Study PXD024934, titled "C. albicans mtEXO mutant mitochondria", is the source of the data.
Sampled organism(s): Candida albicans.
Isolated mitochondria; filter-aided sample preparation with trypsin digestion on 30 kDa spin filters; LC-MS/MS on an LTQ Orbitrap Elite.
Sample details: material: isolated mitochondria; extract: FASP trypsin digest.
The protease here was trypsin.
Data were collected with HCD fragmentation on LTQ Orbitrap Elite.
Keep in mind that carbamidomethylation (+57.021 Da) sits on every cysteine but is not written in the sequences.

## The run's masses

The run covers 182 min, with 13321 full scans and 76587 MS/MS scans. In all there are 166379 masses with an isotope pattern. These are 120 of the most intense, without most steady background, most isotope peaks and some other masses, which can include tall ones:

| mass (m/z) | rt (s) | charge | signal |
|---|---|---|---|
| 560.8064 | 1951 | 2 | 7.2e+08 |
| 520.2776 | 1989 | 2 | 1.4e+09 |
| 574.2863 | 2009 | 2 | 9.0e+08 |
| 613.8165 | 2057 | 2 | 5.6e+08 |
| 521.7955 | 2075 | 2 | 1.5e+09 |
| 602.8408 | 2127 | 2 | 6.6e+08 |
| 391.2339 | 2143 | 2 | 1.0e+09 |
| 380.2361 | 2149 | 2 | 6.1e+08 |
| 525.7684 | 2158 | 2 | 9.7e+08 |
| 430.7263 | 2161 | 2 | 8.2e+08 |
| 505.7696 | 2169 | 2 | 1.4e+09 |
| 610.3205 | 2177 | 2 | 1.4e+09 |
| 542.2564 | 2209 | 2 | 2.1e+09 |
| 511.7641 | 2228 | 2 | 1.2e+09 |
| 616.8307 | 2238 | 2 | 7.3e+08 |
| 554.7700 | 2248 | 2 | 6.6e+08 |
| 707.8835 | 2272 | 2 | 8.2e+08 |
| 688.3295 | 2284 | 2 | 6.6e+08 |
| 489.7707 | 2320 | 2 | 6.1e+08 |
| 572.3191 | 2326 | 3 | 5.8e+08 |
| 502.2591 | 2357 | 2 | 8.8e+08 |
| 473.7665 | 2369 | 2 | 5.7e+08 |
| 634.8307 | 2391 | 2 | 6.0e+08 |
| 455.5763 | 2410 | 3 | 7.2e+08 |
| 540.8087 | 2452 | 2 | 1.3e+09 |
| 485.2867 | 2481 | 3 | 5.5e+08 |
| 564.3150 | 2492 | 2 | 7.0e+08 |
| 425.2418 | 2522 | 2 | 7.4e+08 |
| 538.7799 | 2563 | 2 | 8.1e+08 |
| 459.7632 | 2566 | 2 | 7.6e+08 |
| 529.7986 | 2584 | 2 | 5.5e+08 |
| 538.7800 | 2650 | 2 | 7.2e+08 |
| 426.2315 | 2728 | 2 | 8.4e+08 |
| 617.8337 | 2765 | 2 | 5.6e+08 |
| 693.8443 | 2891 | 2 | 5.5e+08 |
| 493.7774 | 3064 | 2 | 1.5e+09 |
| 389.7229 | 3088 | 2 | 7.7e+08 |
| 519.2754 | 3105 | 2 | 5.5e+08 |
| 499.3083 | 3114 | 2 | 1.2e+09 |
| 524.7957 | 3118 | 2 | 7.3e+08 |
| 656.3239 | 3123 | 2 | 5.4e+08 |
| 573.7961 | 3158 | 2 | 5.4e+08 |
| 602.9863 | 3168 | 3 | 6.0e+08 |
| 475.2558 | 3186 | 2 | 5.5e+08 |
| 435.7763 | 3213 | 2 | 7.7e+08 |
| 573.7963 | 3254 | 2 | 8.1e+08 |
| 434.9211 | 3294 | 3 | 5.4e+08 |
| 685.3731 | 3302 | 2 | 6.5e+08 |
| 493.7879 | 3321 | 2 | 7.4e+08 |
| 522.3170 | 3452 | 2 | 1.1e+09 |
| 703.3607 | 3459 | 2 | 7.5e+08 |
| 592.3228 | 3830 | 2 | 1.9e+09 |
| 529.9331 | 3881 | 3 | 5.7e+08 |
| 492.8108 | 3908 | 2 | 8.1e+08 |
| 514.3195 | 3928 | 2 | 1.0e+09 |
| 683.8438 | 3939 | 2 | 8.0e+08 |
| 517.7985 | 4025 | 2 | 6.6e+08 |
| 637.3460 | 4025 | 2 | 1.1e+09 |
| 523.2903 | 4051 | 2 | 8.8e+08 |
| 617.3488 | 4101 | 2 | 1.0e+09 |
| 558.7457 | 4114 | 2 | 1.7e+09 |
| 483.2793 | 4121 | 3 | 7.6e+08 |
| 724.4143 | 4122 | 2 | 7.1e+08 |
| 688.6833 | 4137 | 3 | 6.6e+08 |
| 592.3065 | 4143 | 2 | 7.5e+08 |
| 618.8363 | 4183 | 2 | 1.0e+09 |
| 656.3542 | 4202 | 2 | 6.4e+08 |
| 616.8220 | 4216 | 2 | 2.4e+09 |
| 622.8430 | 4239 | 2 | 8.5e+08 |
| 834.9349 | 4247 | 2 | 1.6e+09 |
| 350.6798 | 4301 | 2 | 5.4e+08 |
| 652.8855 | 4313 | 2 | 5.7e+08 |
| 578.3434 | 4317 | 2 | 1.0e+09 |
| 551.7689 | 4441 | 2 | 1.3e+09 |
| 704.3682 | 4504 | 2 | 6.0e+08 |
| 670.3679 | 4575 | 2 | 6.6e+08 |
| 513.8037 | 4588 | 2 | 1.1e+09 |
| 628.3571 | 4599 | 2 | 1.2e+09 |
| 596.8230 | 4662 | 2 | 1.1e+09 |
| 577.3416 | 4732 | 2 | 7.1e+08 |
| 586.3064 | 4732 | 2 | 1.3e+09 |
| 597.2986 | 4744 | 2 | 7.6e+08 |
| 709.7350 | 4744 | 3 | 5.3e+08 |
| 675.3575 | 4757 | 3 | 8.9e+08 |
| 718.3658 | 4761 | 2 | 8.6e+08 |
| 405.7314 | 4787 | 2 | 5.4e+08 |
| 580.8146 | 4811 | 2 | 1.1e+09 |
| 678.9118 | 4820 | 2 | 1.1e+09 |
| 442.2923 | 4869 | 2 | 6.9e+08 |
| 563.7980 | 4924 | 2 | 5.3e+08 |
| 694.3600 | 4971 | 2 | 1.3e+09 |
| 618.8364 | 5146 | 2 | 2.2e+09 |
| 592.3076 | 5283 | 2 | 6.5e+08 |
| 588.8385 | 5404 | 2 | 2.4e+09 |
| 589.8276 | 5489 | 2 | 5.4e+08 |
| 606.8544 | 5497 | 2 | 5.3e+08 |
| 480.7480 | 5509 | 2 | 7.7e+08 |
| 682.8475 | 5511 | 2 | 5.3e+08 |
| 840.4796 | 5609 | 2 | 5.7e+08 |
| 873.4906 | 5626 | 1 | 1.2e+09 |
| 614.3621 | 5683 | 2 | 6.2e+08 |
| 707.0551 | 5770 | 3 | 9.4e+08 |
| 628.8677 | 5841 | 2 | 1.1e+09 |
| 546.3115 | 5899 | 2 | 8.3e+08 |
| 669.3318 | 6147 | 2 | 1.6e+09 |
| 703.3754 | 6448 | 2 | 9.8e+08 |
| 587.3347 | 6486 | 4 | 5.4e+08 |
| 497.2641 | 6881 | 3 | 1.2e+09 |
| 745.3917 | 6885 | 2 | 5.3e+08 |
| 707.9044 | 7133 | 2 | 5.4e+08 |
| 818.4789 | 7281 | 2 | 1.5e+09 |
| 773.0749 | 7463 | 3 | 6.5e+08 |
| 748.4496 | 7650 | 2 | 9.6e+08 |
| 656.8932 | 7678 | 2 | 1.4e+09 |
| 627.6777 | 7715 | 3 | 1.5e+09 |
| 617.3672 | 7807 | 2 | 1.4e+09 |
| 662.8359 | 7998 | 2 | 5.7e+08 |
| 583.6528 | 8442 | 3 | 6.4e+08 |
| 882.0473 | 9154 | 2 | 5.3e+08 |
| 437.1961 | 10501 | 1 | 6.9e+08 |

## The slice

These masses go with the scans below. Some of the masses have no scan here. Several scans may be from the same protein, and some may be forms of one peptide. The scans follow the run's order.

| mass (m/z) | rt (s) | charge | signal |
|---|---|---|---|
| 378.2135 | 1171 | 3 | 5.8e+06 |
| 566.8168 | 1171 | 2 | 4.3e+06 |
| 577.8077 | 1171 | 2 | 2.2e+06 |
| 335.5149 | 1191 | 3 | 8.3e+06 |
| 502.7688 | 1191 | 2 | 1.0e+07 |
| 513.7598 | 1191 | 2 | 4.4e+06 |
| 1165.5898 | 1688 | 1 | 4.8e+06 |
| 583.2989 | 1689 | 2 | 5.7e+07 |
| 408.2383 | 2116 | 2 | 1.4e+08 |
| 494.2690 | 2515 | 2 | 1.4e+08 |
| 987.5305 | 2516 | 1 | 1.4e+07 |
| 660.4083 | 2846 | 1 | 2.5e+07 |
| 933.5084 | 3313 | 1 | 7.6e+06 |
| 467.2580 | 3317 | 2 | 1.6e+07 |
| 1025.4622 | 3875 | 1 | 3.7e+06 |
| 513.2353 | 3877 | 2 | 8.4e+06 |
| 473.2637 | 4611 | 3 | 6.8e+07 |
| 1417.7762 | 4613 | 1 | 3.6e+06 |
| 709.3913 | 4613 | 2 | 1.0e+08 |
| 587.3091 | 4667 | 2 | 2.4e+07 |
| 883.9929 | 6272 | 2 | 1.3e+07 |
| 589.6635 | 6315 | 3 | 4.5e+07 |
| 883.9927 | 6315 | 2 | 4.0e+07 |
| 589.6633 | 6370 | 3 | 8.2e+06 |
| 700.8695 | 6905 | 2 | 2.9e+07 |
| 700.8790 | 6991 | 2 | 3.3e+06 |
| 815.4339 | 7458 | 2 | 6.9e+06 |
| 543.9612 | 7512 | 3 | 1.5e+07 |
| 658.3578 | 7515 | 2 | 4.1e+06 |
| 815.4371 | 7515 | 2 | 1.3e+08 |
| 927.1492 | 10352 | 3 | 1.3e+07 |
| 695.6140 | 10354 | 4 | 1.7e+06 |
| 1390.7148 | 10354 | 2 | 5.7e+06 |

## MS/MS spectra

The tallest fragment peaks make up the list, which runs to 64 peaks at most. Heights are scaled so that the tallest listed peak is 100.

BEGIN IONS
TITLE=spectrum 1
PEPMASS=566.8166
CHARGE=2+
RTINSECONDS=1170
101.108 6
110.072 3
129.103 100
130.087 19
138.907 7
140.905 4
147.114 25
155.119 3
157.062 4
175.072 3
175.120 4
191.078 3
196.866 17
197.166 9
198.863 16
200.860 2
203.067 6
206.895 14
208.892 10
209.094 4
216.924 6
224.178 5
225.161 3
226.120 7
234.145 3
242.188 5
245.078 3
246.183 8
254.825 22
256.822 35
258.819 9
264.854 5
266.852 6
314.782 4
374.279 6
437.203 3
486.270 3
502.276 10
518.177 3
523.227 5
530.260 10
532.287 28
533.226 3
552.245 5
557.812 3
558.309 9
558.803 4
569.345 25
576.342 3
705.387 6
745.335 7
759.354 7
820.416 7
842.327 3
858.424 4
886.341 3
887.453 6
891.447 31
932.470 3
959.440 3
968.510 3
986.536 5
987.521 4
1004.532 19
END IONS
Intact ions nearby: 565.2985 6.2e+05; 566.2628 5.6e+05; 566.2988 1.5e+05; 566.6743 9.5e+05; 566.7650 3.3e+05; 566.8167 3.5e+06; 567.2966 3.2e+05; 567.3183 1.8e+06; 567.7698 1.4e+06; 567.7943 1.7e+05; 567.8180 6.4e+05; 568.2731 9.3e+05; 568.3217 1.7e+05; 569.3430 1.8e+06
Peptide: KLADESDKVK
Probability: 0.99
Source protein: Serine hydroxymethyltransferase, mitochondrial (SHM1, O13425)
Matched peaks: 147.114 [y1], 246.183 [y2], 374.279 [y3], 576.342 [y5], 705.387 [y6], 820.416 [y7], 891.447 [y8], 1004.532 [y9], 242.188 [b2], 759.354 [b7], 887.453 [b8], 129.103 [y1-H2O], 130.087 [y1-NH3], 224.178 [b2-H2O], 225.161 [b2-NH3], 968.510 [b9-H2O], 101.108 [a1], 557.812 [precursor-H2O²⁺], 558.309 [precursor-NH3²⁺]

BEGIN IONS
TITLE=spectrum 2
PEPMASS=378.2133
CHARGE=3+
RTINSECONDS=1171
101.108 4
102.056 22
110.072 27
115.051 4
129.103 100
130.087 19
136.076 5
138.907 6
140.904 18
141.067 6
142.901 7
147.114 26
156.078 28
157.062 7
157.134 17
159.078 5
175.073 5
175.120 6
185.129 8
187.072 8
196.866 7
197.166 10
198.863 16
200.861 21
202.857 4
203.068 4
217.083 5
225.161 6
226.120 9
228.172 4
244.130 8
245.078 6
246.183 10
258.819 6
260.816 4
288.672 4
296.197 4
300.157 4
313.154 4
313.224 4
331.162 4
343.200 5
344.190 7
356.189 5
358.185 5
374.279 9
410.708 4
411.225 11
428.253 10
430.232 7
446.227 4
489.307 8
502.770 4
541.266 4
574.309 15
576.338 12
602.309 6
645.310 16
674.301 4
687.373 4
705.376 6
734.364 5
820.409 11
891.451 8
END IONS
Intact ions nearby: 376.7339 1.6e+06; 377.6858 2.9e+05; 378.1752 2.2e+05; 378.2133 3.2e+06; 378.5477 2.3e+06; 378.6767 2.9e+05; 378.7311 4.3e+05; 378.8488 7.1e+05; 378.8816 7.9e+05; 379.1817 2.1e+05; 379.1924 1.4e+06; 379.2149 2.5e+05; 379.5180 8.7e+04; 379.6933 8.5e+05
The same neutral mass as scan 1, at another charge and at about the same time. Recurring here: scan 1's y1, y2, y3, y5, y6, y7 and y8.
Peptide: KLADESDKVK
Probability: 0.99
Source protein: Serine hydroxymethyltransferase, mitochondrial (SHM1, O13425)
Matched peaks: 147.114 [y1], 246.183 [y2], 374.279 [y3], 489.307 [y4], 576.338 [y5], 288.672 [y5²⁺], 705.376 [y6], 820.409 [y7], 410.708 [y7²⁺], 891.451 [y8], 446.227 [y8²⁺], 502.770 [y9²⁺], 313.224 [b3], 428.253 [b4], 129.103 [y1-H2O], 130.087 [y1-NH3], 228.172 [y2-H2O], 687.373 [y6-H2O], 344.190 [y6-H2O²⁺], 225.161 [b2-NH3], 296.197 [b3-NH3], 411.225 [b4-NH3], 101.108 [a1], 300.157 [int. LAD], 313.154 [int. SDK-H2O], 331.162 [int. SDK], 343.200 [int. DKV], 430.232 [int. SDKV], 102.056 [immonium E]

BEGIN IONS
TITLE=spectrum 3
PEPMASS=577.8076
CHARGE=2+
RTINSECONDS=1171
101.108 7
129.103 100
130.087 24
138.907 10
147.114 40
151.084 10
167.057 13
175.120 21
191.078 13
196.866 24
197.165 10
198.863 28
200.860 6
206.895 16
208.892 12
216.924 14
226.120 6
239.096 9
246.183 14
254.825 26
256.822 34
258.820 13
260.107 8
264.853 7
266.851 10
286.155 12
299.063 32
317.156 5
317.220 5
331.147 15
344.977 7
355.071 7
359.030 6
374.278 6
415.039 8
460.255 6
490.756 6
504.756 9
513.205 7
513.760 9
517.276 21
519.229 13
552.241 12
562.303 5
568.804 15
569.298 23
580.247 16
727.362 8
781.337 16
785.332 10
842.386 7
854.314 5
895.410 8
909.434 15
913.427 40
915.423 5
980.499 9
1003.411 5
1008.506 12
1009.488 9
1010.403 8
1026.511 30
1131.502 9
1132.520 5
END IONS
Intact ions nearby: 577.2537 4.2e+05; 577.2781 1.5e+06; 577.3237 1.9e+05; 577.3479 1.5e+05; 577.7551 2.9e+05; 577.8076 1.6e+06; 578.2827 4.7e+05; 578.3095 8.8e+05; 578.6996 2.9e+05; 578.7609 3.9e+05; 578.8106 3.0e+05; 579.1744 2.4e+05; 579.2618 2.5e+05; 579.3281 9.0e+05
Against scan 1, the neutral mass is about 21.98 Da heavier. The peaks in common include that scan's y1, y2 and y3. Shifted by that mass: that scan's b7 to 781.337, b8 to 909.434, y6 to 727.362, y7 to 842.386, y8 to 913.427.
Peptide: KLADESDKVK with a sodium ion in place of a proton (+21.982 Da); the site is not settled
Probability: 0.90
Source protein: Serine hydroxymethyltransferase, mitochondrial (SHM1, O13425)
Matched peaks: 147.114 [y1], 246.183 [y2], 374.278 [y3], 727.362 [y6], 842.386 [y7], 913.427 [y8], 1026.511 [y9], 513.760 [y9²⁺], 781.337 [b7], 909.434 [b8], 1008.506 [b9], 504.756 [b9²⁺], 129.103 [y1-H2O], 130.087 [y1-NH3], 895.410 [y8-H2O], 1009.488 [y9-NH3], 101.108 [a1], 568.804 [precursor-H2O²⁺], 569.298 [precursor-NH3²⁺]

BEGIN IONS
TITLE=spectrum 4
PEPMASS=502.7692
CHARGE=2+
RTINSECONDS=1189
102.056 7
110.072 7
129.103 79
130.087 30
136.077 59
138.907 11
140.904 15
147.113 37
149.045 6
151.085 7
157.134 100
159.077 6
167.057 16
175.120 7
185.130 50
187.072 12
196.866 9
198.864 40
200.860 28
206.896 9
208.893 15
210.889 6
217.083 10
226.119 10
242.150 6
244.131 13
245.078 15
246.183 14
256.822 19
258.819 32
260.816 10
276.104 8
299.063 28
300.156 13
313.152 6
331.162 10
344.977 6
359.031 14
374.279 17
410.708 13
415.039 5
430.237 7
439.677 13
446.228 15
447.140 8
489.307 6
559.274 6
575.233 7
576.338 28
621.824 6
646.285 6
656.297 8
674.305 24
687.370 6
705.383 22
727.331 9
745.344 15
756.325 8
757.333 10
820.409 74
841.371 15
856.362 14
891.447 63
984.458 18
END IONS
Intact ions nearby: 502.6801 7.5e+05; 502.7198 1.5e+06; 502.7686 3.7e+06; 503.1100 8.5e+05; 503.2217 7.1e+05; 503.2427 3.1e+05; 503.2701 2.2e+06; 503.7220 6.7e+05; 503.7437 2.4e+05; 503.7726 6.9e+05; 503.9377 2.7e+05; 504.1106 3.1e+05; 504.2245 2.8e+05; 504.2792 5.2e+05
Against scan 2, this peptide measures about 128.09 Da lighter. Recurring here: scan 2's y3, y4, y5, y6, y7, y7²⁺, y8 and y8²⁺. Shifted by that mass: that scan's b3 to 185.130 (b2 here), b4 to 300.156 (b3 here).
Peptide: LADESDKVK
Probability: 0.99
Source protein: Serine hydroxymethyltransferase, mitochondrial (SHM1, O13425)
Matched peaks: 147.113 [y1], 246.183 [y2], 374.279 [y3], 489.307 [y4], 576.338 [y5], 705.383 [y6], 820.409 [y7], 410.708 [y7²⁺], 891.447 [y8], 446.228 [y8²⁺], 185.130 [b2], 300.156 [b3], 129.103 [y1-H2O], 130.087 [y1-NH3], 687.370 [y6-H2O], 157.134 [a2], 159.077 [int. AD-CO], 187.072 [int. AD], 217.083 [int. ES], 244.131 [int. DK], 245.078 [int. DE], 313.152 [int. SDK-H2O], 331.162 [int. SDK], 447.140 [int. DESD], 102.056 [immonium E]

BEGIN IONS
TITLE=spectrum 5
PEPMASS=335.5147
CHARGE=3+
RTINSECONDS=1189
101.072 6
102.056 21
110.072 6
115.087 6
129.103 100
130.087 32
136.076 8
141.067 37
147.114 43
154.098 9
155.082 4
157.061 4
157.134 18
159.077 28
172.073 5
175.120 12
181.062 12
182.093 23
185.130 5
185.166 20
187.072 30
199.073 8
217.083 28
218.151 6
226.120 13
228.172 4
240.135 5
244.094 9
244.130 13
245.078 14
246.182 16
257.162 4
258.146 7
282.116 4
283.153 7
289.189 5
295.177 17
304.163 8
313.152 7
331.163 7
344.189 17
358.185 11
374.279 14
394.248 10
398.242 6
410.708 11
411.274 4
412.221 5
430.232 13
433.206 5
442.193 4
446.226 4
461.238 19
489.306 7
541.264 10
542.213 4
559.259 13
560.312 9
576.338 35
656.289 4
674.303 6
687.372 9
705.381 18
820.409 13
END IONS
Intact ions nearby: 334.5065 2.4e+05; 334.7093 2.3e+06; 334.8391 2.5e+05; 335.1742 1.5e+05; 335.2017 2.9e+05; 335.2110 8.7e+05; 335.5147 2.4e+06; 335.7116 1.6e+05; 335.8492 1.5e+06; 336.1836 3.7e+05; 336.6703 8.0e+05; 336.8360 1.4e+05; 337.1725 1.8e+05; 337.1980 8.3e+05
Same neutral mass as scan 4, at another charge and at about the same time. The peaks in common include that scan's y2, y3, y4, y5, y6, y7, y7²⁺ and y8²⁺.
Peptide: LADESDKVK
Probability: 0.99
Source protein: Serine hydroxymethyltransferase, mitochondrial (SHM1, O13425)
Matched peaks: 147.114 [y1], 246.182 [y2], 374.279 [y3], 489.306 [y4], 576.338 [y5], 705.381 [y6], 820.409 [y7], 410.708 [y7²⁺], 446.226 [y8²⁺], 185.130 [b2], 129.103 [y1-H2O], 130.087 [y1-NH3], 228.172 [y2-H2O], 687.372 [y6-H2O], 344.189 [y6-H2O²⁺], 157.134 [a2], 313.152 [int. SDK-H2O], 331.163 [int. SDK], 430.232 [int. SDKV], 102.056 [immonium E]

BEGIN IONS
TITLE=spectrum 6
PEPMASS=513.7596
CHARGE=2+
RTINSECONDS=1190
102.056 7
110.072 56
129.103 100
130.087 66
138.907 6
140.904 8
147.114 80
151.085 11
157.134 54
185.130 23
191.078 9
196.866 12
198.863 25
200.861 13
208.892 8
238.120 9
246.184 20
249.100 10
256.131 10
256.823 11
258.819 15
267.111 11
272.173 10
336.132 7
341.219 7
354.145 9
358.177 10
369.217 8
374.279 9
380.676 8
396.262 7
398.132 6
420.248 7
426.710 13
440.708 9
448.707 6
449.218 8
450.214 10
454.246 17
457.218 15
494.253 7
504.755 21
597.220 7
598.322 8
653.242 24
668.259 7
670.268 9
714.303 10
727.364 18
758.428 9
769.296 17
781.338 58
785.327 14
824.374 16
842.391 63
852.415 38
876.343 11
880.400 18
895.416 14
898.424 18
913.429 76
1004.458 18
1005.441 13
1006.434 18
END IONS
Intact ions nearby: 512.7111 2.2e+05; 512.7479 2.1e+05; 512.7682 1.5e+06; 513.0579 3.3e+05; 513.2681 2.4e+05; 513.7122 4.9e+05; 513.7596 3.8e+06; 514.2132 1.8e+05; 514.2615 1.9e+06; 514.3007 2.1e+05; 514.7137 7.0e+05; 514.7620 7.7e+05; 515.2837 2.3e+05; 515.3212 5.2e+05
Relative to scan 4, the neutral mass is about 21.98 Da heavier. Recurring here: scan 4's b2, y1, y2 and y3. Shifted by that mass, divided by the ion's charge: scan 4's y5 to 598.322, y6 to 727.364, y7 to 842.391, y8 to 913.429, y8²⁺ to 457.218.
Peptide: LADESDKVK + a sodium ion in place of a proton (+21.982 Da) (site open)
Probability: 0.90
Source protein: Serine hydroxymethyltransferase, mitochondrial (SHM1, O13425)
Matched peaks: 147.114 [y1], 246.184 [y2], 374.279 [y3], 598.322 [y5], 727.364 [y6], 842.391 [y7], 913.429 [y8], 457.218 [y8²⁺], 185.130 [b2], 653.242 [b6], 781.338 [b7], 880.400 [b8], 440.708 [b8²⁺], 129.103 [y1-H2O], 130.087 [y1-NH3], 824.374 [y7-H2O], 895.416 [y8-H2O], 448.707 [y8-NH3²⁺], 157.134 [a2], 852.415 [a8], 504.755 [precursor-H2O²⁺], 102.056 [immonium E]

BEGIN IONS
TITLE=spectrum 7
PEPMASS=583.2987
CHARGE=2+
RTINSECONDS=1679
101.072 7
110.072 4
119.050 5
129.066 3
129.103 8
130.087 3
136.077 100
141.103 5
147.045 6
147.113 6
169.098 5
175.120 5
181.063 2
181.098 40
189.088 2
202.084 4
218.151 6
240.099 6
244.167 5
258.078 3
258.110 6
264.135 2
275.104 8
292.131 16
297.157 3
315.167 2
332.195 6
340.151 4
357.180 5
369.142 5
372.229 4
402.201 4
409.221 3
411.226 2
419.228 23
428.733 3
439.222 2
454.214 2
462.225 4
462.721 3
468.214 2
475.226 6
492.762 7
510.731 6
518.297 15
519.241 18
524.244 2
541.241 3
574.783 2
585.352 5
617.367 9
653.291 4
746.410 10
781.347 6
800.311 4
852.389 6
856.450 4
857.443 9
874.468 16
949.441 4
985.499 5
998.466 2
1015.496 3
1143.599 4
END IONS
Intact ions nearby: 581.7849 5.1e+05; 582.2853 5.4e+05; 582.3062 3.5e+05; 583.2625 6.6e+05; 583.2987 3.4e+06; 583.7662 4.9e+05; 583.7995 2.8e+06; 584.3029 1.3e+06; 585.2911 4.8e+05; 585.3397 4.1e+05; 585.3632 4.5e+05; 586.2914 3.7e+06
Peptide: YQQEVVSNAK
Probability: 0.99
Source protein: Serine hydroxymethyltransferase, mitochondrial (SHM1, O13425)
Matched peaks: 147.113 [y1], 218.151 [y2], 332.195 [y3], 419.228 [y4], 518.297 [y5], 617.367 [y6], 746.410 [y7], 874.468 [y8], 292.131 [b2], 129.103 [y1-H2O], 130.087 [y1-NH3], 315.167 [y3-NH3], 402.201 [y4-NH3], 857.443 [y8-NH3], 428.733 [y8-H2O²⁺], 985.499 [y9-NH3], 492.762 [y9-H2O²⁺], 275.104 [b2-NH3], 264.135 [a2], 574.783 [precursor-NH3²⁺], 202.084 [int. SN], 240.099 [int. QE-H2O], 258.110 [int. QE], 357.180 [int. QEV], 101.072 [immonium Q], 136.077 [immonium Y]

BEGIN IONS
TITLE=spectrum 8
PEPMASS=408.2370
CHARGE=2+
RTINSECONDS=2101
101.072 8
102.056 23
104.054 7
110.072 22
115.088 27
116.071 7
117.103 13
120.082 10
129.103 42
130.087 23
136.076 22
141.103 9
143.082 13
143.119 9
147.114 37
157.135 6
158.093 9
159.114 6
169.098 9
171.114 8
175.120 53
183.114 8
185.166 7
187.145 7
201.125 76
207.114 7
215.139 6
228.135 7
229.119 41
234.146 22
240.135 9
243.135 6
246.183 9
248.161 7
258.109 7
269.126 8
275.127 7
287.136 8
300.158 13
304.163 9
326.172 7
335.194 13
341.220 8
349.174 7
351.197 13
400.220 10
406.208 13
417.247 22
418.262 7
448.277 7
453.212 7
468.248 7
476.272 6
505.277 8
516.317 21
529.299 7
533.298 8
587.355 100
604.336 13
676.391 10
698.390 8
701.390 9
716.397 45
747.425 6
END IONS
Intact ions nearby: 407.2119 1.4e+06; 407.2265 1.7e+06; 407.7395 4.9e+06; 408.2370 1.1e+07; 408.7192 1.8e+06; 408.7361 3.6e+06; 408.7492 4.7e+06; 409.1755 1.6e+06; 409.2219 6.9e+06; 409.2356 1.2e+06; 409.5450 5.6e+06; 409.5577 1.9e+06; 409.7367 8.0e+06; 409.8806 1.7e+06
Peptide: VEAVLER
Probability: 0.99
Source protein: Serine hydroxymethyltransferase, mitochondrial (SHM1, O13425)
Matched peaks: 175.120 [y1], 304.163 [y2], 417.247 [y3], 516.317 [y4], 587.355 [y5], 716.397 [y6], 229.119 [b2], 300.158 [b3], 158.093 [y1-NH3], 287.136 [y2-NH3], 400.220 [y3-NH3], 698.390 [y6-H2O], 201.125 [a2], 143.119 [int. AV-CO], 171.114 [int. AV], 215.139 [int. LE-CO], 243.135 [int. LE], 102.056 [immonium E]
Probable second peptide in the scan: LPAAIDSK, 2+, precursor 407.74. Ions: 147.114 [y1], 234.146 [y2], 349.174 [y3], 533.298 [y5], 604.336 [y6], 701.390 [y7]

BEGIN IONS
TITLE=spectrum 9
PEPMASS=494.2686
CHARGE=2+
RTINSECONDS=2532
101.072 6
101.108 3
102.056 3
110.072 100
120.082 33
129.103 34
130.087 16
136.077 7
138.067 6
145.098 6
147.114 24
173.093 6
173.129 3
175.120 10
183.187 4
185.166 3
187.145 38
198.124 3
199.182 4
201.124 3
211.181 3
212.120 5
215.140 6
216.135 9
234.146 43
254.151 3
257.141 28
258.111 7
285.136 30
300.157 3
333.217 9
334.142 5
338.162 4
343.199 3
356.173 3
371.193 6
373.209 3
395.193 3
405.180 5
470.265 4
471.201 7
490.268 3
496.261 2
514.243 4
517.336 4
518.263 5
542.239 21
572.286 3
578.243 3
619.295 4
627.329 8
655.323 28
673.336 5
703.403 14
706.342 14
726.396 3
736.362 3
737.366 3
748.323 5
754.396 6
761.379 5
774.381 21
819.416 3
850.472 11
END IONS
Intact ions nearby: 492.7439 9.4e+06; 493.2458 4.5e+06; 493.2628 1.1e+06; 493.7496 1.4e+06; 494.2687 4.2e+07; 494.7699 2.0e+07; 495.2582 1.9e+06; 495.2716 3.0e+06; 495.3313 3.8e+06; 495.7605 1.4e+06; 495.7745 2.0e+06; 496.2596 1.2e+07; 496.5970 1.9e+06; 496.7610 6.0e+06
Peptide: HFADALVSK
Probability: 0.99
Source protein: Serine hydroxymethyltransferase, mitochondrial (SHM1, O13425)
Matched peaks: 147.114 [y1], 234.146 [y2], 333.217 [y3], 517.336 [y5], 703.403 [y7], 850.472 [y8], 285.136 [b2], 356.173 [b3], 471.201 [b4], 542.239 [b5], 655.323 [b6], 754.396 [b7], 129.103 [y1-H2O], 130.087 [y1-NH3], 216.135 [y2-H2O], 215.140 [y4-NH3²⁺], 343.199 [y7-H2O²⁺], 338.162 [b3-H2O], 257.141 [a2], 514.243 [a5], 627.329 [a6], 726.396 [a7], 258.111 [int. ADA], 300.157 [int. DAL], 334.142 [int. FAD], 371.193 [int. ADAL], 405.180 [int. FADA], 101.108 [immonium K], 110.072 [immonium H], 120.082 [immonium F]

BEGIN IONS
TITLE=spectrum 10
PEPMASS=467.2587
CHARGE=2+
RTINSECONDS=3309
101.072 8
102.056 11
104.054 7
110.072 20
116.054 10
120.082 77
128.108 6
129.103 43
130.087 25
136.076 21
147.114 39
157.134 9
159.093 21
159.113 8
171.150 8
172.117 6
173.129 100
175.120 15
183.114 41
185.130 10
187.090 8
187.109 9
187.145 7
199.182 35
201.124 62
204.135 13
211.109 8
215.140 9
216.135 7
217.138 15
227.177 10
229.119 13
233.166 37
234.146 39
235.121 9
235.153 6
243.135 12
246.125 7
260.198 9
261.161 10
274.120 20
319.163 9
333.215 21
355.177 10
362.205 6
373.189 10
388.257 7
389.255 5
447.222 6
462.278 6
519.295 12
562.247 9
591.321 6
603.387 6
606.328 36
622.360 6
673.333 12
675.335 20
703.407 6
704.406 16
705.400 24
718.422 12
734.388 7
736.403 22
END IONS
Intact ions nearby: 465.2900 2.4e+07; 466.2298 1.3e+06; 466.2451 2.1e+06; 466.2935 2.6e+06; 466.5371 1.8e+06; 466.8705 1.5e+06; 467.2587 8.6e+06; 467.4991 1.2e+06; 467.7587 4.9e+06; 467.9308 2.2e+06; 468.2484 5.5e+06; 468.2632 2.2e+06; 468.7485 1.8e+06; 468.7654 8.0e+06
Peptide: EVVSWVSK
Probability: 0.98
Source protein: Serine hydroxymethyltransferase, mitochondrial (SHM1, O13425)
Matched peaks: 147.114 [y1], 234.146 [y2], 333.215 [y3], 519.295 [y4], 606.328 [y5], 705.400 [y6], 229.119 [b2], 129.103 [y1-H2O], 130.087 [y1-NH3], 216.135 [y2-H2O], 211.109 [b2-H2O], 102.056 [a1], 201.124 [a2], 355.177 [int. VSW-H2O], 373.189 [int. VSW], 159.093 [immonium W]

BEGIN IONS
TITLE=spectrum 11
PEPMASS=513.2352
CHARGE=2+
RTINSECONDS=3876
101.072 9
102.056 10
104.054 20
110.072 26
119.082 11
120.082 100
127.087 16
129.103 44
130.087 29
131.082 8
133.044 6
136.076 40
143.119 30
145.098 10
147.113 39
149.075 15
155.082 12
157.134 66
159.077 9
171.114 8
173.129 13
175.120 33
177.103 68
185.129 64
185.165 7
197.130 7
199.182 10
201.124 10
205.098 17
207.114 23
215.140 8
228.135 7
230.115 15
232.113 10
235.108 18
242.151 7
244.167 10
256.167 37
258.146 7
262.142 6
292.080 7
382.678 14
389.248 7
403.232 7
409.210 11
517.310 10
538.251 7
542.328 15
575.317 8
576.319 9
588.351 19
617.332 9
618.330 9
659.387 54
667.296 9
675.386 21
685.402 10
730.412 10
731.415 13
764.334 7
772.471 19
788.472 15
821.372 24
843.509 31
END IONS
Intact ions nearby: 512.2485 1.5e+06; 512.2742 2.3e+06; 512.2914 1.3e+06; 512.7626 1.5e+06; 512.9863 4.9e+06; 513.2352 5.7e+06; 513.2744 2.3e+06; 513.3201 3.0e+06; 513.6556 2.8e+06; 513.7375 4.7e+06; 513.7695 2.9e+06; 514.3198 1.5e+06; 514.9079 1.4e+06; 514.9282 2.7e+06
Peptide: GFGPEEFDK
Probability: 0.99
Source protein: Serine hydroxymethyltransferase, mitochondrial (SHM1, O13425)
Matched peaks: 147.113 [y1], 262.142 [y2], 409.210 [y3], 538.251 [y4], 667.296 [y5], 382.678 [y6²⁺], 821.372 [y7], 205.098 [b2], 764.334 [b7], 129.103 [y1-H2O], 130.087 [y1-NH3], 177.103 [a2], 102.056 [immonium E], 120.082 [immonium F]

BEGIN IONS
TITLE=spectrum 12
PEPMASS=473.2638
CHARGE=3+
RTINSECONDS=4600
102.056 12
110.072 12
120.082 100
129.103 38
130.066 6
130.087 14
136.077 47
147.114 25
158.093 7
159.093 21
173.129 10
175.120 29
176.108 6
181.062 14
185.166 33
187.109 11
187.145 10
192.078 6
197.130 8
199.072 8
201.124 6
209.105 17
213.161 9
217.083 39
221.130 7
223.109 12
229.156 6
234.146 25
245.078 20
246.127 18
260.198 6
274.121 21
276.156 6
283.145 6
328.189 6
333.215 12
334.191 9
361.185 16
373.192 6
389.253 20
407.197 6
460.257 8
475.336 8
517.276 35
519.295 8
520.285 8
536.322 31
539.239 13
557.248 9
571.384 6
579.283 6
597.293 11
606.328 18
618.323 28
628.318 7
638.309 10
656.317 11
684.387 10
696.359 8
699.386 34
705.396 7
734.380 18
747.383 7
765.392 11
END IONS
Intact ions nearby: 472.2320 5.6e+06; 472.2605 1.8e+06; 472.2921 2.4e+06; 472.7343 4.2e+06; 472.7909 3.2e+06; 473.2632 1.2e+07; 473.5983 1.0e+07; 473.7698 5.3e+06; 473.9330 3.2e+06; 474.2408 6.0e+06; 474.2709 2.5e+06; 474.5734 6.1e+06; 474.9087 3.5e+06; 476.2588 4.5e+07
Relative to scan 10, the neutral mass is about 484.27 Da heavier. Recurring here: that scan's y1, y2, y3, y4, y5 and y6.
Peptide: QLDKEVVSWVSK
Probability: 0.90
Source protein: Serine hydroxymethyltransferase, mitochondrial (SHM1, O13425)
Matched peaks: 147.114 [y1], 234.146 [y2], 333.215 [y3], 519.295 [y4], 606.328 [y5], 705.396 [y6], 129.103 [y1-H2O], 130.087 [y1-NH3], 597.293 [b5-NH3], 696.359 [b6-NH3], 102.056 [immonium E], 159.093 [immonium W]

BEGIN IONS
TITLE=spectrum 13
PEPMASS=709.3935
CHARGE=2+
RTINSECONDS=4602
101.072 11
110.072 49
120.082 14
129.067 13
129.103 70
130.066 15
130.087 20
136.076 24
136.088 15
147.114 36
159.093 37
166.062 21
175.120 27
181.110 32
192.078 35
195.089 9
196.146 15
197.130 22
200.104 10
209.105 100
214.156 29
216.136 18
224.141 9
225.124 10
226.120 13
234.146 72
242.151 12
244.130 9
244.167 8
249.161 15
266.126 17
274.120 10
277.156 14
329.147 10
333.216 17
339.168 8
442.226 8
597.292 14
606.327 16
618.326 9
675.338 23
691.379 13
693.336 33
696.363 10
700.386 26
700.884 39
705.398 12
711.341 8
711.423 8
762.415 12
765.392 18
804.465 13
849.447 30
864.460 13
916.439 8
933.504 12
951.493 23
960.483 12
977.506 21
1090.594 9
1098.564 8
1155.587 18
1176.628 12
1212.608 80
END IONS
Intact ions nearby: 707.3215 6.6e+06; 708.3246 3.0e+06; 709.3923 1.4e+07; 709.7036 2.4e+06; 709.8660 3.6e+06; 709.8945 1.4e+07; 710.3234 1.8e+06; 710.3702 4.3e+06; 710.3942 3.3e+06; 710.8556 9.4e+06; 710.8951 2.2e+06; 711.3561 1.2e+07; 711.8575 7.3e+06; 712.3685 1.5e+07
The same neutral mass as scan 12, at another charge and at about the same time. The peaks in common include that scan's y1, y2, y3, y5 and y6.
Peptide: QLDKEVVSWVSK
Probability: 0.99
Source protein: Serine hydroxymethyltransferase, mitochondrial (SHM1, O13425)
Matched peaks: 147.114 [y1], 234.146 [y2], 333.216 [y3], 606.327 [y5], 705.398 [y6], 804.465 [y7], 933.504 [y8], 1176.628 [y10], 242.151 [b2], 129.103 [y1-H2O], 130.087 [y1-NH3], 216.136 [y2-H2O], 224.141 [b2-H2O], 225.124 [b2-NH3], 339.168 [b3-H2O], 597.292 [b5-NH3], 696.363 [b6-NH3], 101.072 [a1], 214.156 [a2], 700.386 [precursor-H2O²⁺], 700.884 [precursor-NH3²⁺], 159.093 [immonium W]

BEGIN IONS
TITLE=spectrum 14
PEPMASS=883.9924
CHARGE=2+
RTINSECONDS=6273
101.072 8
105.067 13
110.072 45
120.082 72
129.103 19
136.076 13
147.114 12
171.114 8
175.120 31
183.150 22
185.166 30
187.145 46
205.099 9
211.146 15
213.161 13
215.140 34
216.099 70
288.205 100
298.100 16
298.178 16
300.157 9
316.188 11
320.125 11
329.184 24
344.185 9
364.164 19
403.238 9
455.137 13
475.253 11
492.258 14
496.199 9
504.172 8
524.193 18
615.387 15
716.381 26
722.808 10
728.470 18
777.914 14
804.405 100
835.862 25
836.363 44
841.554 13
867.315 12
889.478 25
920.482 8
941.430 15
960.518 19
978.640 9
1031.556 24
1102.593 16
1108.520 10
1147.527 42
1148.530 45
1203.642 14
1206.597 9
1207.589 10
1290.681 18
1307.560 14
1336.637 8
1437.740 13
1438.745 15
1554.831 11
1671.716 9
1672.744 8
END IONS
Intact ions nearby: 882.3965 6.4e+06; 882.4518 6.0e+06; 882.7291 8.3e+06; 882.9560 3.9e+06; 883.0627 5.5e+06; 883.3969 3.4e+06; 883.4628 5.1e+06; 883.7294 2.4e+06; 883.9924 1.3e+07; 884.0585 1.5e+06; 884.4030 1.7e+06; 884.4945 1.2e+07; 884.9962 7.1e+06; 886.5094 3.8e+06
Peptide: LVSDGTDTHLILVDLR
Probability: 0.90
Source protein: Serine hydroxymethyltransferase, mitochondrial (SHM1, O13425)
Matched peaks: 175.120 [y1], 288.205 [y2], 615.387 [y5], 728.470 [y6], 841.554 [y7], 1554.831 [y14], 777.914 [y14²⁺], 213.161 [b2], 185.166 [a2], 110.072 [immonium H]
Probable second peptide in the scan: FGDNSMIPIPEHCPMDPTNPYGR, 3+, precursor 882.40. Ions: 205.099 [b2], 320.125 [b3], 492.258 [y4], 804.405 [y7], 1147.527 [y10], 1307.560 [y11]

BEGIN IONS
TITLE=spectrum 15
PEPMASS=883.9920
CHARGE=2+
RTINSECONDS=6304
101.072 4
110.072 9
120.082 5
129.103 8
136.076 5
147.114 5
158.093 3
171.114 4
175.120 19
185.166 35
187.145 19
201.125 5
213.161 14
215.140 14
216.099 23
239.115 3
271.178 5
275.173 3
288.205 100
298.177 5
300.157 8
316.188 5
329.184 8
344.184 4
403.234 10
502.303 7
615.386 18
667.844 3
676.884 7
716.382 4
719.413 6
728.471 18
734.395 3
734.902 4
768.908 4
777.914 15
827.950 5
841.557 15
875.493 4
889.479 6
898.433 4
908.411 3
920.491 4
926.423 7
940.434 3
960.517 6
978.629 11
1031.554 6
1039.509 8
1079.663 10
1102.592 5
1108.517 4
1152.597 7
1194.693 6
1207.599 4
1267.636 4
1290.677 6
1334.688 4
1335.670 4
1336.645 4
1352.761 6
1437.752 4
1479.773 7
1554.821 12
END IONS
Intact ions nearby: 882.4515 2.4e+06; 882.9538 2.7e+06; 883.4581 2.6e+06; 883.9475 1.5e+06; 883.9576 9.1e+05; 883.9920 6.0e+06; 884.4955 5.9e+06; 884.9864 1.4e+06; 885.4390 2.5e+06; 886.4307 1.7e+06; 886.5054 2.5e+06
The same precursor as scan 14. Shared peaks include that scan's b2, y1, y2, y5, y6, y7, y14 and y14²⁺.
Peptide: LVSDGTDTHLILVDLR
Probability: 0.99
Source protein: Serine hydroxymethyltransferase, mitochondrial (SHM1, O13425)
Matched peaks: 175.120 [y1], 288.205 [y2], 403.234 [y3], 502.303 [y4], 615.386 [y5], 728.471 [y6], 841.557 [y7], 1079.663 [y9], 1194.693 [y10], 1352.761 [y12], 676.884 [y12²⁺], 734.395 [y13²⁺], 1554.821 [y14], 777.914 [y14²⁺], 213.161 [b2], 926.423 [b9], 1039.509 [b10], 1152.597 [b11], 1479.773 [b14], 158.093 [y1-NH3], 271.178 [y2-NH3], 768.908 [y14-H2O²⁺], 908.411 [b9-H2O], 185.166 [a2], 898.433 [a9], 239.115 [int. TH], 110.072 [immonium H], 734.902 [y13²⁺ isotope]

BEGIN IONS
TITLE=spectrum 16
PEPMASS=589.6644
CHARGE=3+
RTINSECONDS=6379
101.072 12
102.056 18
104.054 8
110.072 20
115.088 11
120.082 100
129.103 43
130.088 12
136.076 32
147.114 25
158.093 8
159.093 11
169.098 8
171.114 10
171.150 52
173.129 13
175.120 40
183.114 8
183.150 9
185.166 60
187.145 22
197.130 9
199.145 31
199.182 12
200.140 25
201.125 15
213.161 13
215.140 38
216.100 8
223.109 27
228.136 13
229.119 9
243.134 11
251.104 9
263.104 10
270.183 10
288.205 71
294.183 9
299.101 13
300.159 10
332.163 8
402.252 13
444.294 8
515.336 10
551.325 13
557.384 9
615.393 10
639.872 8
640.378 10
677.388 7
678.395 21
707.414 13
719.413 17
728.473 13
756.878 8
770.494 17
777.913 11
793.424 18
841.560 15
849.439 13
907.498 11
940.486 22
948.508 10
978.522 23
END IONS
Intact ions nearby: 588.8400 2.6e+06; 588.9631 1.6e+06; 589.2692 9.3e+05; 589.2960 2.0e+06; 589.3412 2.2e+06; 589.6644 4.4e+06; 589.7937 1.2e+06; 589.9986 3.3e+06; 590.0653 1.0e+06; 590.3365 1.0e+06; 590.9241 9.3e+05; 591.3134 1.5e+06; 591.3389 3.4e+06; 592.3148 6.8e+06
Same neutral mass as scan 14, in a different charge state, but 2 min later. Recurring here: scan 14's b2, y1, y2, y5, y6, y7 and y14²⁺.
Peptide: LVSDGTDTHLILVDLR
Probability: 0.90
Source protein: Serine hydroxymethyltransferase, mitochondrial (SHM1, O13425)
Matched peaks: 175.120 [y1], 288.205 [y2], 615.393 [y5], 728.473 [y6], 841.560 [y7], 777.913 [y14²⁺], 213.161 [b2], 158.093 [y1-NH3], 185.166 [a2], 110.072 [immonium H]

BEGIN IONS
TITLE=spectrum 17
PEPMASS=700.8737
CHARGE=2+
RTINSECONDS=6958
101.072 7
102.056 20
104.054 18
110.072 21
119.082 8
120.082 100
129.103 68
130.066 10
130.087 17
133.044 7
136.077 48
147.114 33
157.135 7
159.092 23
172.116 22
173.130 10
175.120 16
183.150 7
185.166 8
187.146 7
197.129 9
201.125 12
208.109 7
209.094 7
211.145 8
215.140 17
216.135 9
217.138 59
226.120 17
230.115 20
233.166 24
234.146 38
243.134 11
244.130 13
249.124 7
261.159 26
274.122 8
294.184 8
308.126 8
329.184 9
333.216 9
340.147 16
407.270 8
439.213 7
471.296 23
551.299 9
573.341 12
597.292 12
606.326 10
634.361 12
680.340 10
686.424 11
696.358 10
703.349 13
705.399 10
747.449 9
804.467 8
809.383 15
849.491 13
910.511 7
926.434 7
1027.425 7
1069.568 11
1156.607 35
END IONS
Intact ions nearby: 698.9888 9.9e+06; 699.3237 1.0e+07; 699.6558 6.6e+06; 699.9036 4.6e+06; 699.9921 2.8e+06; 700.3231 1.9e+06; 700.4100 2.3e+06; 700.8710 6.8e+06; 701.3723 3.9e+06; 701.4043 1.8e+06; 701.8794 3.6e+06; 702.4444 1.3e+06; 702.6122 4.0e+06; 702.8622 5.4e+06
Against scan 12, the neutral mass is about 17.04 Da lighter. Shared peaks include that scan's y1, y2, y3, y5 and y6.
Peptide: [Gln->pyro-Glu]-QLDKEVVSWVSK
Probability: 0.90
Source protein: Serine hydroxymethyltransferase, mitochondrial (SHM1, O13425)
Matched peaks: 147.114 [y1], 234.146 [y2], 333.216 [y3], 606.326 [y5], 705.399 [y6], 804.467 [y7], 597.292 [b5], 696.358 [b6], 129.103 [y1-H2O], 130.087 [y1-NH3], 216.135 [y2-H2O], 197.129 [a2], 101.072 [immonium Q], 102.056 [immonium E], 159.092 [immonium W]
Probable second peptide in the scan: MISGYYLGEVLR, 2+, precursor 700.87. Ions: 175.120 [y1], 573.341 [y5], 686.424 [y6], 849.491 [y7], 1069.568 [y9], 1156.607 [y10]

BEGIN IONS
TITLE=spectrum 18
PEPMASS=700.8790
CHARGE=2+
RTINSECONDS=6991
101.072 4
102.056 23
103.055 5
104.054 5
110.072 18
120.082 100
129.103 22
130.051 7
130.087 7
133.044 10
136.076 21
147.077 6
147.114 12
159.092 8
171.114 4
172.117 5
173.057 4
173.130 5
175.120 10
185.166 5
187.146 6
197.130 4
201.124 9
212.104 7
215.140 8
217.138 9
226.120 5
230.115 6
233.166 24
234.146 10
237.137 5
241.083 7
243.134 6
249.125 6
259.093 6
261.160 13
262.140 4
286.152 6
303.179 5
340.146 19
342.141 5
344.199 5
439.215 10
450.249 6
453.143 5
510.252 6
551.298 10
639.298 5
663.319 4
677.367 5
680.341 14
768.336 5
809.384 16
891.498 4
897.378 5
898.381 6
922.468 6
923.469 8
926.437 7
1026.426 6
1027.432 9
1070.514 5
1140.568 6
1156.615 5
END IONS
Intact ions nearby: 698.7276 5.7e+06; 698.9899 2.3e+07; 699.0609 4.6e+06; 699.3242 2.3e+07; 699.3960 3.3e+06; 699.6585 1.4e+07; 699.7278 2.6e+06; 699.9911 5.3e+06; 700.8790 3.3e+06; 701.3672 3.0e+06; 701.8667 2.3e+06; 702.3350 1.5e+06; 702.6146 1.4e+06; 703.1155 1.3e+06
Peptide: [Gln->pyro-Glu]-QLDKEVVSWVSK
Probability: 0.90
Source protein: Serine hydroxymethyltransferase, mitochondrial (SHM1, O13425)
Matched peaks: 147.114 [y1], 234.146 [y2], 340.146 [b3], 129.103 [y1-H2O], 130.087 [y1-NH3], 344.199 [y6-H2O²⁺], 197.130 [a2], 101.072 [immonium Q], 102.056 [immonium E], 159.092 [immonium W]

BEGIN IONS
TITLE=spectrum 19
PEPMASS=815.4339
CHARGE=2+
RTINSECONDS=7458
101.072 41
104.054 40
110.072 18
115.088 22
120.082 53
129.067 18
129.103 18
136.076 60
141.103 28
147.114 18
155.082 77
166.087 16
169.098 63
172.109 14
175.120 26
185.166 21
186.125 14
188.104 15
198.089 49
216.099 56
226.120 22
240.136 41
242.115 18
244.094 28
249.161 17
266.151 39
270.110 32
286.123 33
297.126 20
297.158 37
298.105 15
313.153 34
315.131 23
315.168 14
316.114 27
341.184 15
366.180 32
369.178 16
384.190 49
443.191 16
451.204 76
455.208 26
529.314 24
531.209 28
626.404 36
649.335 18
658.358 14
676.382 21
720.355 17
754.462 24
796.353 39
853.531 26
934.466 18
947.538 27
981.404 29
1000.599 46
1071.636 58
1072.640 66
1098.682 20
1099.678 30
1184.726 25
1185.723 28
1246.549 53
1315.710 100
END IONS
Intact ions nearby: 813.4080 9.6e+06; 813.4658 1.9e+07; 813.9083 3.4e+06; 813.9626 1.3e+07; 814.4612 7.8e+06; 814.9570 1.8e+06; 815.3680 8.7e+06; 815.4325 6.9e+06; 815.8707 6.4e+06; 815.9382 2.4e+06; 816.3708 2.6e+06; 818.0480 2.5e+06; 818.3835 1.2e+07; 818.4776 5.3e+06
Peptide: NTVPGDVSALFPSGLR
Probability: 0.90
Source protein: Serine hydroxymethyltransferase, mitochondrial (SHM1, O13425)
Matched peaks: 175.120 [y1], 529.314 [y5], 676.382 [y6], 947.538 [y9], 1315.710 [y13], 658.358 [y13²⁺], 216.099 [b2], 315.168 [b3], 198.089 [b2-H2O], 297.158 [b3-H2O], 188.104 [a2], 270.110 [int. PGD], 369.178 [int. VPGD], 120.082 [immonium F]
Probable second peptide in the scan: GSPAAPPAPGMGGMPGMF, 2+, precursor 815.37. Ions: 166.087 [y1], 242.115 [b3], 297.126 [y2], 313.153 [b4], 384.190 [b5], 451.204 [y4], 649.335 [b8], 981.404 [y10], 1246.549 [y13]

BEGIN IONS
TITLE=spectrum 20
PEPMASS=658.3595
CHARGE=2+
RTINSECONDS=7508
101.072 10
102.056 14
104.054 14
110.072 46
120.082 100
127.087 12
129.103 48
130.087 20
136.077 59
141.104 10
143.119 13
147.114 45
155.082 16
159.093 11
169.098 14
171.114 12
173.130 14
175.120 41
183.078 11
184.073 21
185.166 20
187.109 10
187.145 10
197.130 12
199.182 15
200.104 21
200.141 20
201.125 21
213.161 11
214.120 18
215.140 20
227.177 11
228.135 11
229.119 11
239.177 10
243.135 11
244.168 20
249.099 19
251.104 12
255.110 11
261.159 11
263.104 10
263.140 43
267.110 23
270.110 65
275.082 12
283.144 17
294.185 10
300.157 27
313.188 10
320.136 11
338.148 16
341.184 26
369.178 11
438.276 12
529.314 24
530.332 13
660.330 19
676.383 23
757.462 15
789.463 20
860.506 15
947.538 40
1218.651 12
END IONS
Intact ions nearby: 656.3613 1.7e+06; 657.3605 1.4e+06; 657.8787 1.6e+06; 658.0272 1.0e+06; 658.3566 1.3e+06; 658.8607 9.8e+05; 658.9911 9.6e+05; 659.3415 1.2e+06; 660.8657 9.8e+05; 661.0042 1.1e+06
Compared with scan 19, the neutral mass is about 314.15 Da lighter. Shared peaks include scan 19's y1, y5, y6 and y9.
Peptide: PGDVSALFPSGLR
Probability: 0.99
Source protein: Serine hydroxymethyltransferase, mitochondrial (SHM1, O13425)
Matched peaks: 175.120 [y1], 529.314 [y5], 676.383 [y6], 789.463 [y7], 860.506 [y8], 947.538 [y9], 1218.651 [y12], 155.082 [b2], 270.110 [b3], 369.178 [b4], 127.087 [a2], 341.184 [a4], 120.082 [immonium F]

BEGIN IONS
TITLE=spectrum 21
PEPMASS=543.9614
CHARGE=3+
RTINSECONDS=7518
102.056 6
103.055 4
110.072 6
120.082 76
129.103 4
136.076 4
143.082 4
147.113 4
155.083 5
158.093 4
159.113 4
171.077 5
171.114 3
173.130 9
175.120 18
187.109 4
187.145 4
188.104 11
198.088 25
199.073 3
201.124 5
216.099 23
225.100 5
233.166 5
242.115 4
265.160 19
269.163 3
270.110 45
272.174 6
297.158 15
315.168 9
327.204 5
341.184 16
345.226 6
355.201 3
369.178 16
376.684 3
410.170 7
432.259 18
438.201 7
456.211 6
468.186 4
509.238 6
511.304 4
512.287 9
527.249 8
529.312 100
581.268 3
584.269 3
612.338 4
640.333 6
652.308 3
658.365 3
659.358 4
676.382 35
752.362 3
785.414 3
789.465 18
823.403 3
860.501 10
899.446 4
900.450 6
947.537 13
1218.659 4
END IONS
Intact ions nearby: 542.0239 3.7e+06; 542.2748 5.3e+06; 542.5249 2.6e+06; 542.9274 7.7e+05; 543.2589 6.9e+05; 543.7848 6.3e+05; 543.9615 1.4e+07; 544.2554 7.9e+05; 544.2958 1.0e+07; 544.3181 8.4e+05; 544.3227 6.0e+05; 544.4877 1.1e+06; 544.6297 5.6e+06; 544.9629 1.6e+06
The same neutral mass as scan 19, in a different charge state. The peaks in common include that scan's b2, b3, y1, y5, y6 and y9.
Peptide: NTVPGDVSALFPSGLR
Probability: 0.98
Source protein: Serine hydroxymethyltransferase, mitochondrial (SHM1, O13425)
Matched peaks: 175.120 [y1], 345.226 [y3], 432.259 [y4], 529.312 [y5], 265.160 [y5²⁺], 676.382 [y6], 789.465 [y7], 860.501 [y8], 947.537 [y9], 1218.659 [y12], 216.099 [b2], 315.168 [b3], 584.269 [b6], 158.093 [y1-NH3], 511.304 [y5-H2O], 512.287 [y5-NH3], 659.358 [y6-NH3], 198.088 [b2-H2O], 199.073 [b2-NH3], 297.158 [b3-H2O], 752.362 [b8-H2O], 823.403 [b9-H2O], 188.104 [a2], 155.083 [int. PG], 159.113 [int. VS-CO], 171.114 [int. GL], 173.130 [int. TV-CO], 187.109 [int. VS], 201.124 [int. TV], 242.115 [int. PSG], 270.110 [int. PGD], 355.201 [int. TVPG], 369.178 [int. VPGD], 456.211 [int. PGDVS], 527.249 [int. PGDVSA], 120.082 [immonium F]

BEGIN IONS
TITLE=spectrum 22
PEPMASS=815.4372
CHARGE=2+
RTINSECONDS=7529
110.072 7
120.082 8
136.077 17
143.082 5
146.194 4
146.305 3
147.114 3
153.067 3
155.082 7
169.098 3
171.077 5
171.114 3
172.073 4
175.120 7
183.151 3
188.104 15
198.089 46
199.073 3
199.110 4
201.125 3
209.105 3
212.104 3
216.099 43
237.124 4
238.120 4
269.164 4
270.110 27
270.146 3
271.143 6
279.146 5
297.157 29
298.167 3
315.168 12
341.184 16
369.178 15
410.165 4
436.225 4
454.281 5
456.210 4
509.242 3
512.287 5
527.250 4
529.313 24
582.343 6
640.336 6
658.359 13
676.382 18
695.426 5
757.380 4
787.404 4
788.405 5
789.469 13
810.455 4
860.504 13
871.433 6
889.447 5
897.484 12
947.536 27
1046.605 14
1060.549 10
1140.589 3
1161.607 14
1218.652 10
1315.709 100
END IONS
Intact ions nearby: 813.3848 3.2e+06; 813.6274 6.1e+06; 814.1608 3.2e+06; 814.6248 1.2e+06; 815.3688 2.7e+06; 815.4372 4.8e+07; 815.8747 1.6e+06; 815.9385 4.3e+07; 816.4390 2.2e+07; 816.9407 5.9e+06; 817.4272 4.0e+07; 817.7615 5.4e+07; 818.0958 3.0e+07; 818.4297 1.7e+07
The same neutral mass as scan 21, in a different charge state and at about the same time. Shared peaks include that scan's b3, y1, y5, y6, y7, y8, y9 and y12.
Peptide: NTVPGDVSALFPSGLR
Probability: 0.99
Source protein: Serine hydroxymethyltransferase, mitochondrial (SHM1, O13425)
Matched peaks: 175.120 [y1], 529.313 [y5], 676.382 [y6], 789.469 [y7], 860.504 [y8], 947.536 [y9], 1046.605 [y10], 1218.652 [y12], 1315.709 [y13], 658.359 [y13²⁺], 216.099 [b2], 315.168 [b3], 512.287 [y5-NH3], 198.089 [b2-H2O], 199.073 [b2-NH3], 297.157 [b3-H2O], 188.104 [a2], 155.082 [int. PG], 171.114 [int. GL], 201.125 [int. TV], 270.110 [int. PGD], 369.178 [int. VPGD], 456.210 [int. PGDVS], 527.250 [int. PGDVSA], 120.082 [immonium F]

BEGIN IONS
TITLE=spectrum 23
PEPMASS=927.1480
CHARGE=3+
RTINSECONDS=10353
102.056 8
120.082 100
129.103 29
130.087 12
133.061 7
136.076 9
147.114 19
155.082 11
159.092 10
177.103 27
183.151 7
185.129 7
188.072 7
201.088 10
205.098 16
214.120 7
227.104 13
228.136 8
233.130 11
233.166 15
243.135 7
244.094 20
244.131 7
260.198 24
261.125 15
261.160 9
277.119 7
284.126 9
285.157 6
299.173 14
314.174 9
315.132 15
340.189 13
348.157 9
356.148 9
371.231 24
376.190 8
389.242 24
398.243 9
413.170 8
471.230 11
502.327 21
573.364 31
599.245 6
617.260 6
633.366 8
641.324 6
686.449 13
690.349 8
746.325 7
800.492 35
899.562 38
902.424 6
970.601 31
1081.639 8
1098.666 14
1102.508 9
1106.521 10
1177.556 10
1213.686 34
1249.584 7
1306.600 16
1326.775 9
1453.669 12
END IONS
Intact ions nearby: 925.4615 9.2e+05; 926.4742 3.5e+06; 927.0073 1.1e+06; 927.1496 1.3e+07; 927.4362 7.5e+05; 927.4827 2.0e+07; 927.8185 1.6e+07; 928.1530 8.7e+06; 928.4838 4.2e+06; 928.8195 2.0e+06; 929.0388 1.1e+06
Peptide: GFGPEEFDKVAEFIDQAVNIAIELK
Probability: 0.99
Source protein: Serine hydroxymethyltransferase, mitochondrial (SHM1, O13425)
Matched peaks: 147.114 [y1], 260.198 [y2], 389.242 [y3], 502.327 [y4], 573.364 [y5], 686.449 [y6], 800.492 [y7], 899.562 [y8], 970.601 [y9], 1098.666 [y10], 1213.686 [y11], 1326.775 [y12], 205.098 [b2], 617.260 [b6], 1106.521 [b10], 1177.556 [b11], 1306.600 [b12], 1453.669 [b13], 129.103 [y1-H2O], 130.087 [y1-NH3], 371.231 [y3-H2O], 1081.639 [y10-NH3], 599.245 [b6-H2O], 746.325 [b7-H2O], 177.103 [a2], 155.082 [int. GP], 185.129 [int. IA], 201.088 [int. AE], 214.120 [int. VN], 227.104 [int. PE], 228.136 [int. NI], 233.166 [int. FI-CO], 243.135 [int. IE], 244.094 [int. DQ], 244.131 [int. DK], 261.160 [int. FI], 277.119 [int. EF], 284.126 [int. GPE], 285.157 [int. AVN], 299.173 [int. QAV], 314.174 [int. AIE], 315.132 [int. DQA], 348.157 [int. AEF], 356.148 [int. PEE], 376.190 [int. FID], 398.243 [int. AVNI], 413.170 [int. GPEE], 102.056 [immonium E], 120.082 [immonium F]

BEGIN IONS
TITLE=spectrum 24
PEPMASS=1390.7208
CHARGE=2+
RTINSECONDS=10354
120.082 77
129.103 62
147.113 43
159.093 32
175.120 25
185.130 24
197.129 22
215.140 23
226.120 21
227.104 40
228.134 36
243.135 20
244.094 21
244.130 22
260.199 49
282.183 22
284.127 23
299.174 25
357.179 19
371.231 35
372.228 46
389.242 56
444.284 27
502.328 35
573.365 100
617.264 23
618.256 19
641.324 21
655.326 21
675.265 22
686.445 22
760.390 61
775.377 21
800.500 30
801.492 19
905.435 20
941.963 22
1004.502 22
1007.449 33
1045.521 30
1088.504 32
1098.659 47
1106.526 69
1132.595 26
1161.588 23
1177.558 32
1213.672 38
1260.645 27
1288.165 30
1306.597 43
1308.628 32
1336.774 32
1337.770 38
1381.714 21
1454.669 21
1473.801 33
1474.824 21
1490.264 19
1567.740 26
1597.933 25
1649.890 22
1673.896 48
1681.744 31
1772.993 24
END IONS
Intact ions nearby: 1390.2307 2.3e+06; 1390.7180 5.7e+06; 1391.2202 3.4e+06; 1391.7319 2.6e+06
Peptide: GFGPEEFDKVAEFIDQAVNIAIELK with an M+1 precursor
Probability: 0.99
Source protein: Serine hydroxymethyltransferase, mitochondrial (SHM1, O13425)
Matched peaks: 147.113 [y1], 260.199 [y2], 389.242 [y3], 502.328 [y4], 573.365 [y5], 686.445 [y6], 800.500 [y7], 1098.659 [y10], 1213.672 [y11], 1673.896 [y15], 1772.993 [y16], 1288.165 [y23²⁺], 617.264 [b6], 1007.449 [b9], 1106.526 [b10], 1177.558 [b11], 1306.597 [b12], 1681.744 [b15], 905.435 [b16²⁺], 1260.645 [b23²⁺], 129.103 [y1-H2O], 371.231 [y3-H2O], 1088.504 [b10-H2O], 775.377 [b14-NH3²⁺], 1308.628 [b24-NH3²⁺], 1381.714 [precursor-NH3²⁺], 185.130 [int. IA], 215.140 [int. IE-CO], 227.104 [int. PE], 228.134 [int. NI], 243.135 [int. IE], 244.094 [int. DQ], 244.130 [int. DK], 284.127 [int. GPE], 299.174 [int. QAV], 357.179 [int. IDQ], 120.082 [immonium F]

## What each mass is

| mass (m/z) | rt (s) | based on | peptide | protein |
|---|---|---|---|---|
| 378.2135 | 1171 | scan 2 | KLADESDKVK | SHM1 |
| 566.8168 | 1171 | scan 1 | KLADESDKVK | SHM1 |
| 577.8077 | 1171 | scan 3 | KLADESDKVK plus a sodium ion in place of a proton (+21.982 Da), site not determined | SHM1 |
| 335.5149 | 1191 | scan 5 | LADESDKVK | SHM1 |
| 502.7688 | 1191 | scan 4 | LADESDKVK | SHM1 |
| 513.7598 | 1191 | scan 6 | LADESDKVK + a sodium ion in place of a proton (+21.982 Da) (site open) | SHM1 |
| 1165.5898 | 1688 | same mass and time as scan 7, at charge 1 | YQQEVVSNAK | SHM1 |
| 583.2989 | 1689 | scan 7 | YQQEVVSNAK | SHM1 |
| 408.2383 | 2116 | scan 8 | VEAVLER | SHM1 |
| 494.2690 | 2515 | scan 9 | HFADALVSK | SHM1 |
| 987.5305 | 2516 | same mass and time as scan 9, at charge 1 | HFADALVSK | SHM1 |
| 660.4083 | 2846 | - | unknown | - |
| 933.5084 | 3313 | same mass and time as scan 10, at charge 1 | EVVSWVSK | SHM1 |
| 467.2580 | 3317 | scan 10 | EVVSWVSK | SHM1 |
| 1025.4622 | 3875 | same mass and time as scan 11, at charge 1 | GFGPEEFDK | SHM1 |
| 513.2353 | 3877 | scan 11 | GFGPEEFDK | SHM1 |
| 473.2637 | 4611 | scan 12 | QLDKEVVSWVSK | SHM1 |
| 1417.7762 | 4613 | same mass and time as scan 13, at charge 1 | QLDKEVVSWVSK | SHM1 |
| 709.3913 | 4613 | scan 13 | QLDKEVVSWVSK | SHM1 |
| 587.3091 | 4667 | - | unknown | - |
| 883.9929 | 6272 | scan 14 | LVSDGTDTHLILVDLR | SHM1 |
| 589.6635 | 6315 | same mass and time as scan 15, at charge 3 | LVSDGTDTHLILVDLR | SHM1 |
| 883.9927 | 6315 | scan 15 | LVSDGTDTHLILVDLR | SHM1 |
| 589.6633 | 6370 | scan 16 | LVSDGTDTHLILVDLR | SHM1 |
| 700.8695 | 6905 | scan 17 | [Gln->pyro-Glu]-QLDKEVVSWVSK | SHM1 |
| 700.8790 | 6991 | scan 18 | [Gln->pyro-Glu]-QLDKEVVSWVSK | SHM1 |
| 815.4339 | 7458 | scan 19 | NTVPGDVSALFPSGLR | SHM1 |
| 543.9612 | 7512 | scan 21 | NTVPGDVSALFPSGLR | SHM1 |
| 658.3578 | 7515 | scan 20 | PGDVSALFPSGLR | SHM1 |
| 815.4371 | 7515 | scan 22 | NTVPGDVSALFPSGLR | SHM1 |
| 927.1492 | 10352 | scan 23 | GFGPEEFDKVAEFIDQAVNIAIELK | SHM1 |
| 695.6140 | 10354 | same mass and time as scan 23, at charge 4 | GFGPEEFDKVAEFIDQAVNIAIELK | SHM1 |
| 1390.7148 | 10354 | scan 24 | GFGPEEFDKVAEFIDQAVNIAIELK with an M+1 precursor | SHM1 |

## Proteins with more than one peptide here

- Scans 1, 2, 3, 4, 5, 6, 7, 8, 9, 10, 11, 12, 13, 14, 15, 16, 17, 18, 19, 20, 21, 22, 23 and 24: 12 peptides of Serine hydroxymethyltransferase, mitochondrial (SHM1, O13425). These scans cover residues 339-357, 361-376, 385-391, 399-414, 424-448 and 465-486 of its 493 residues.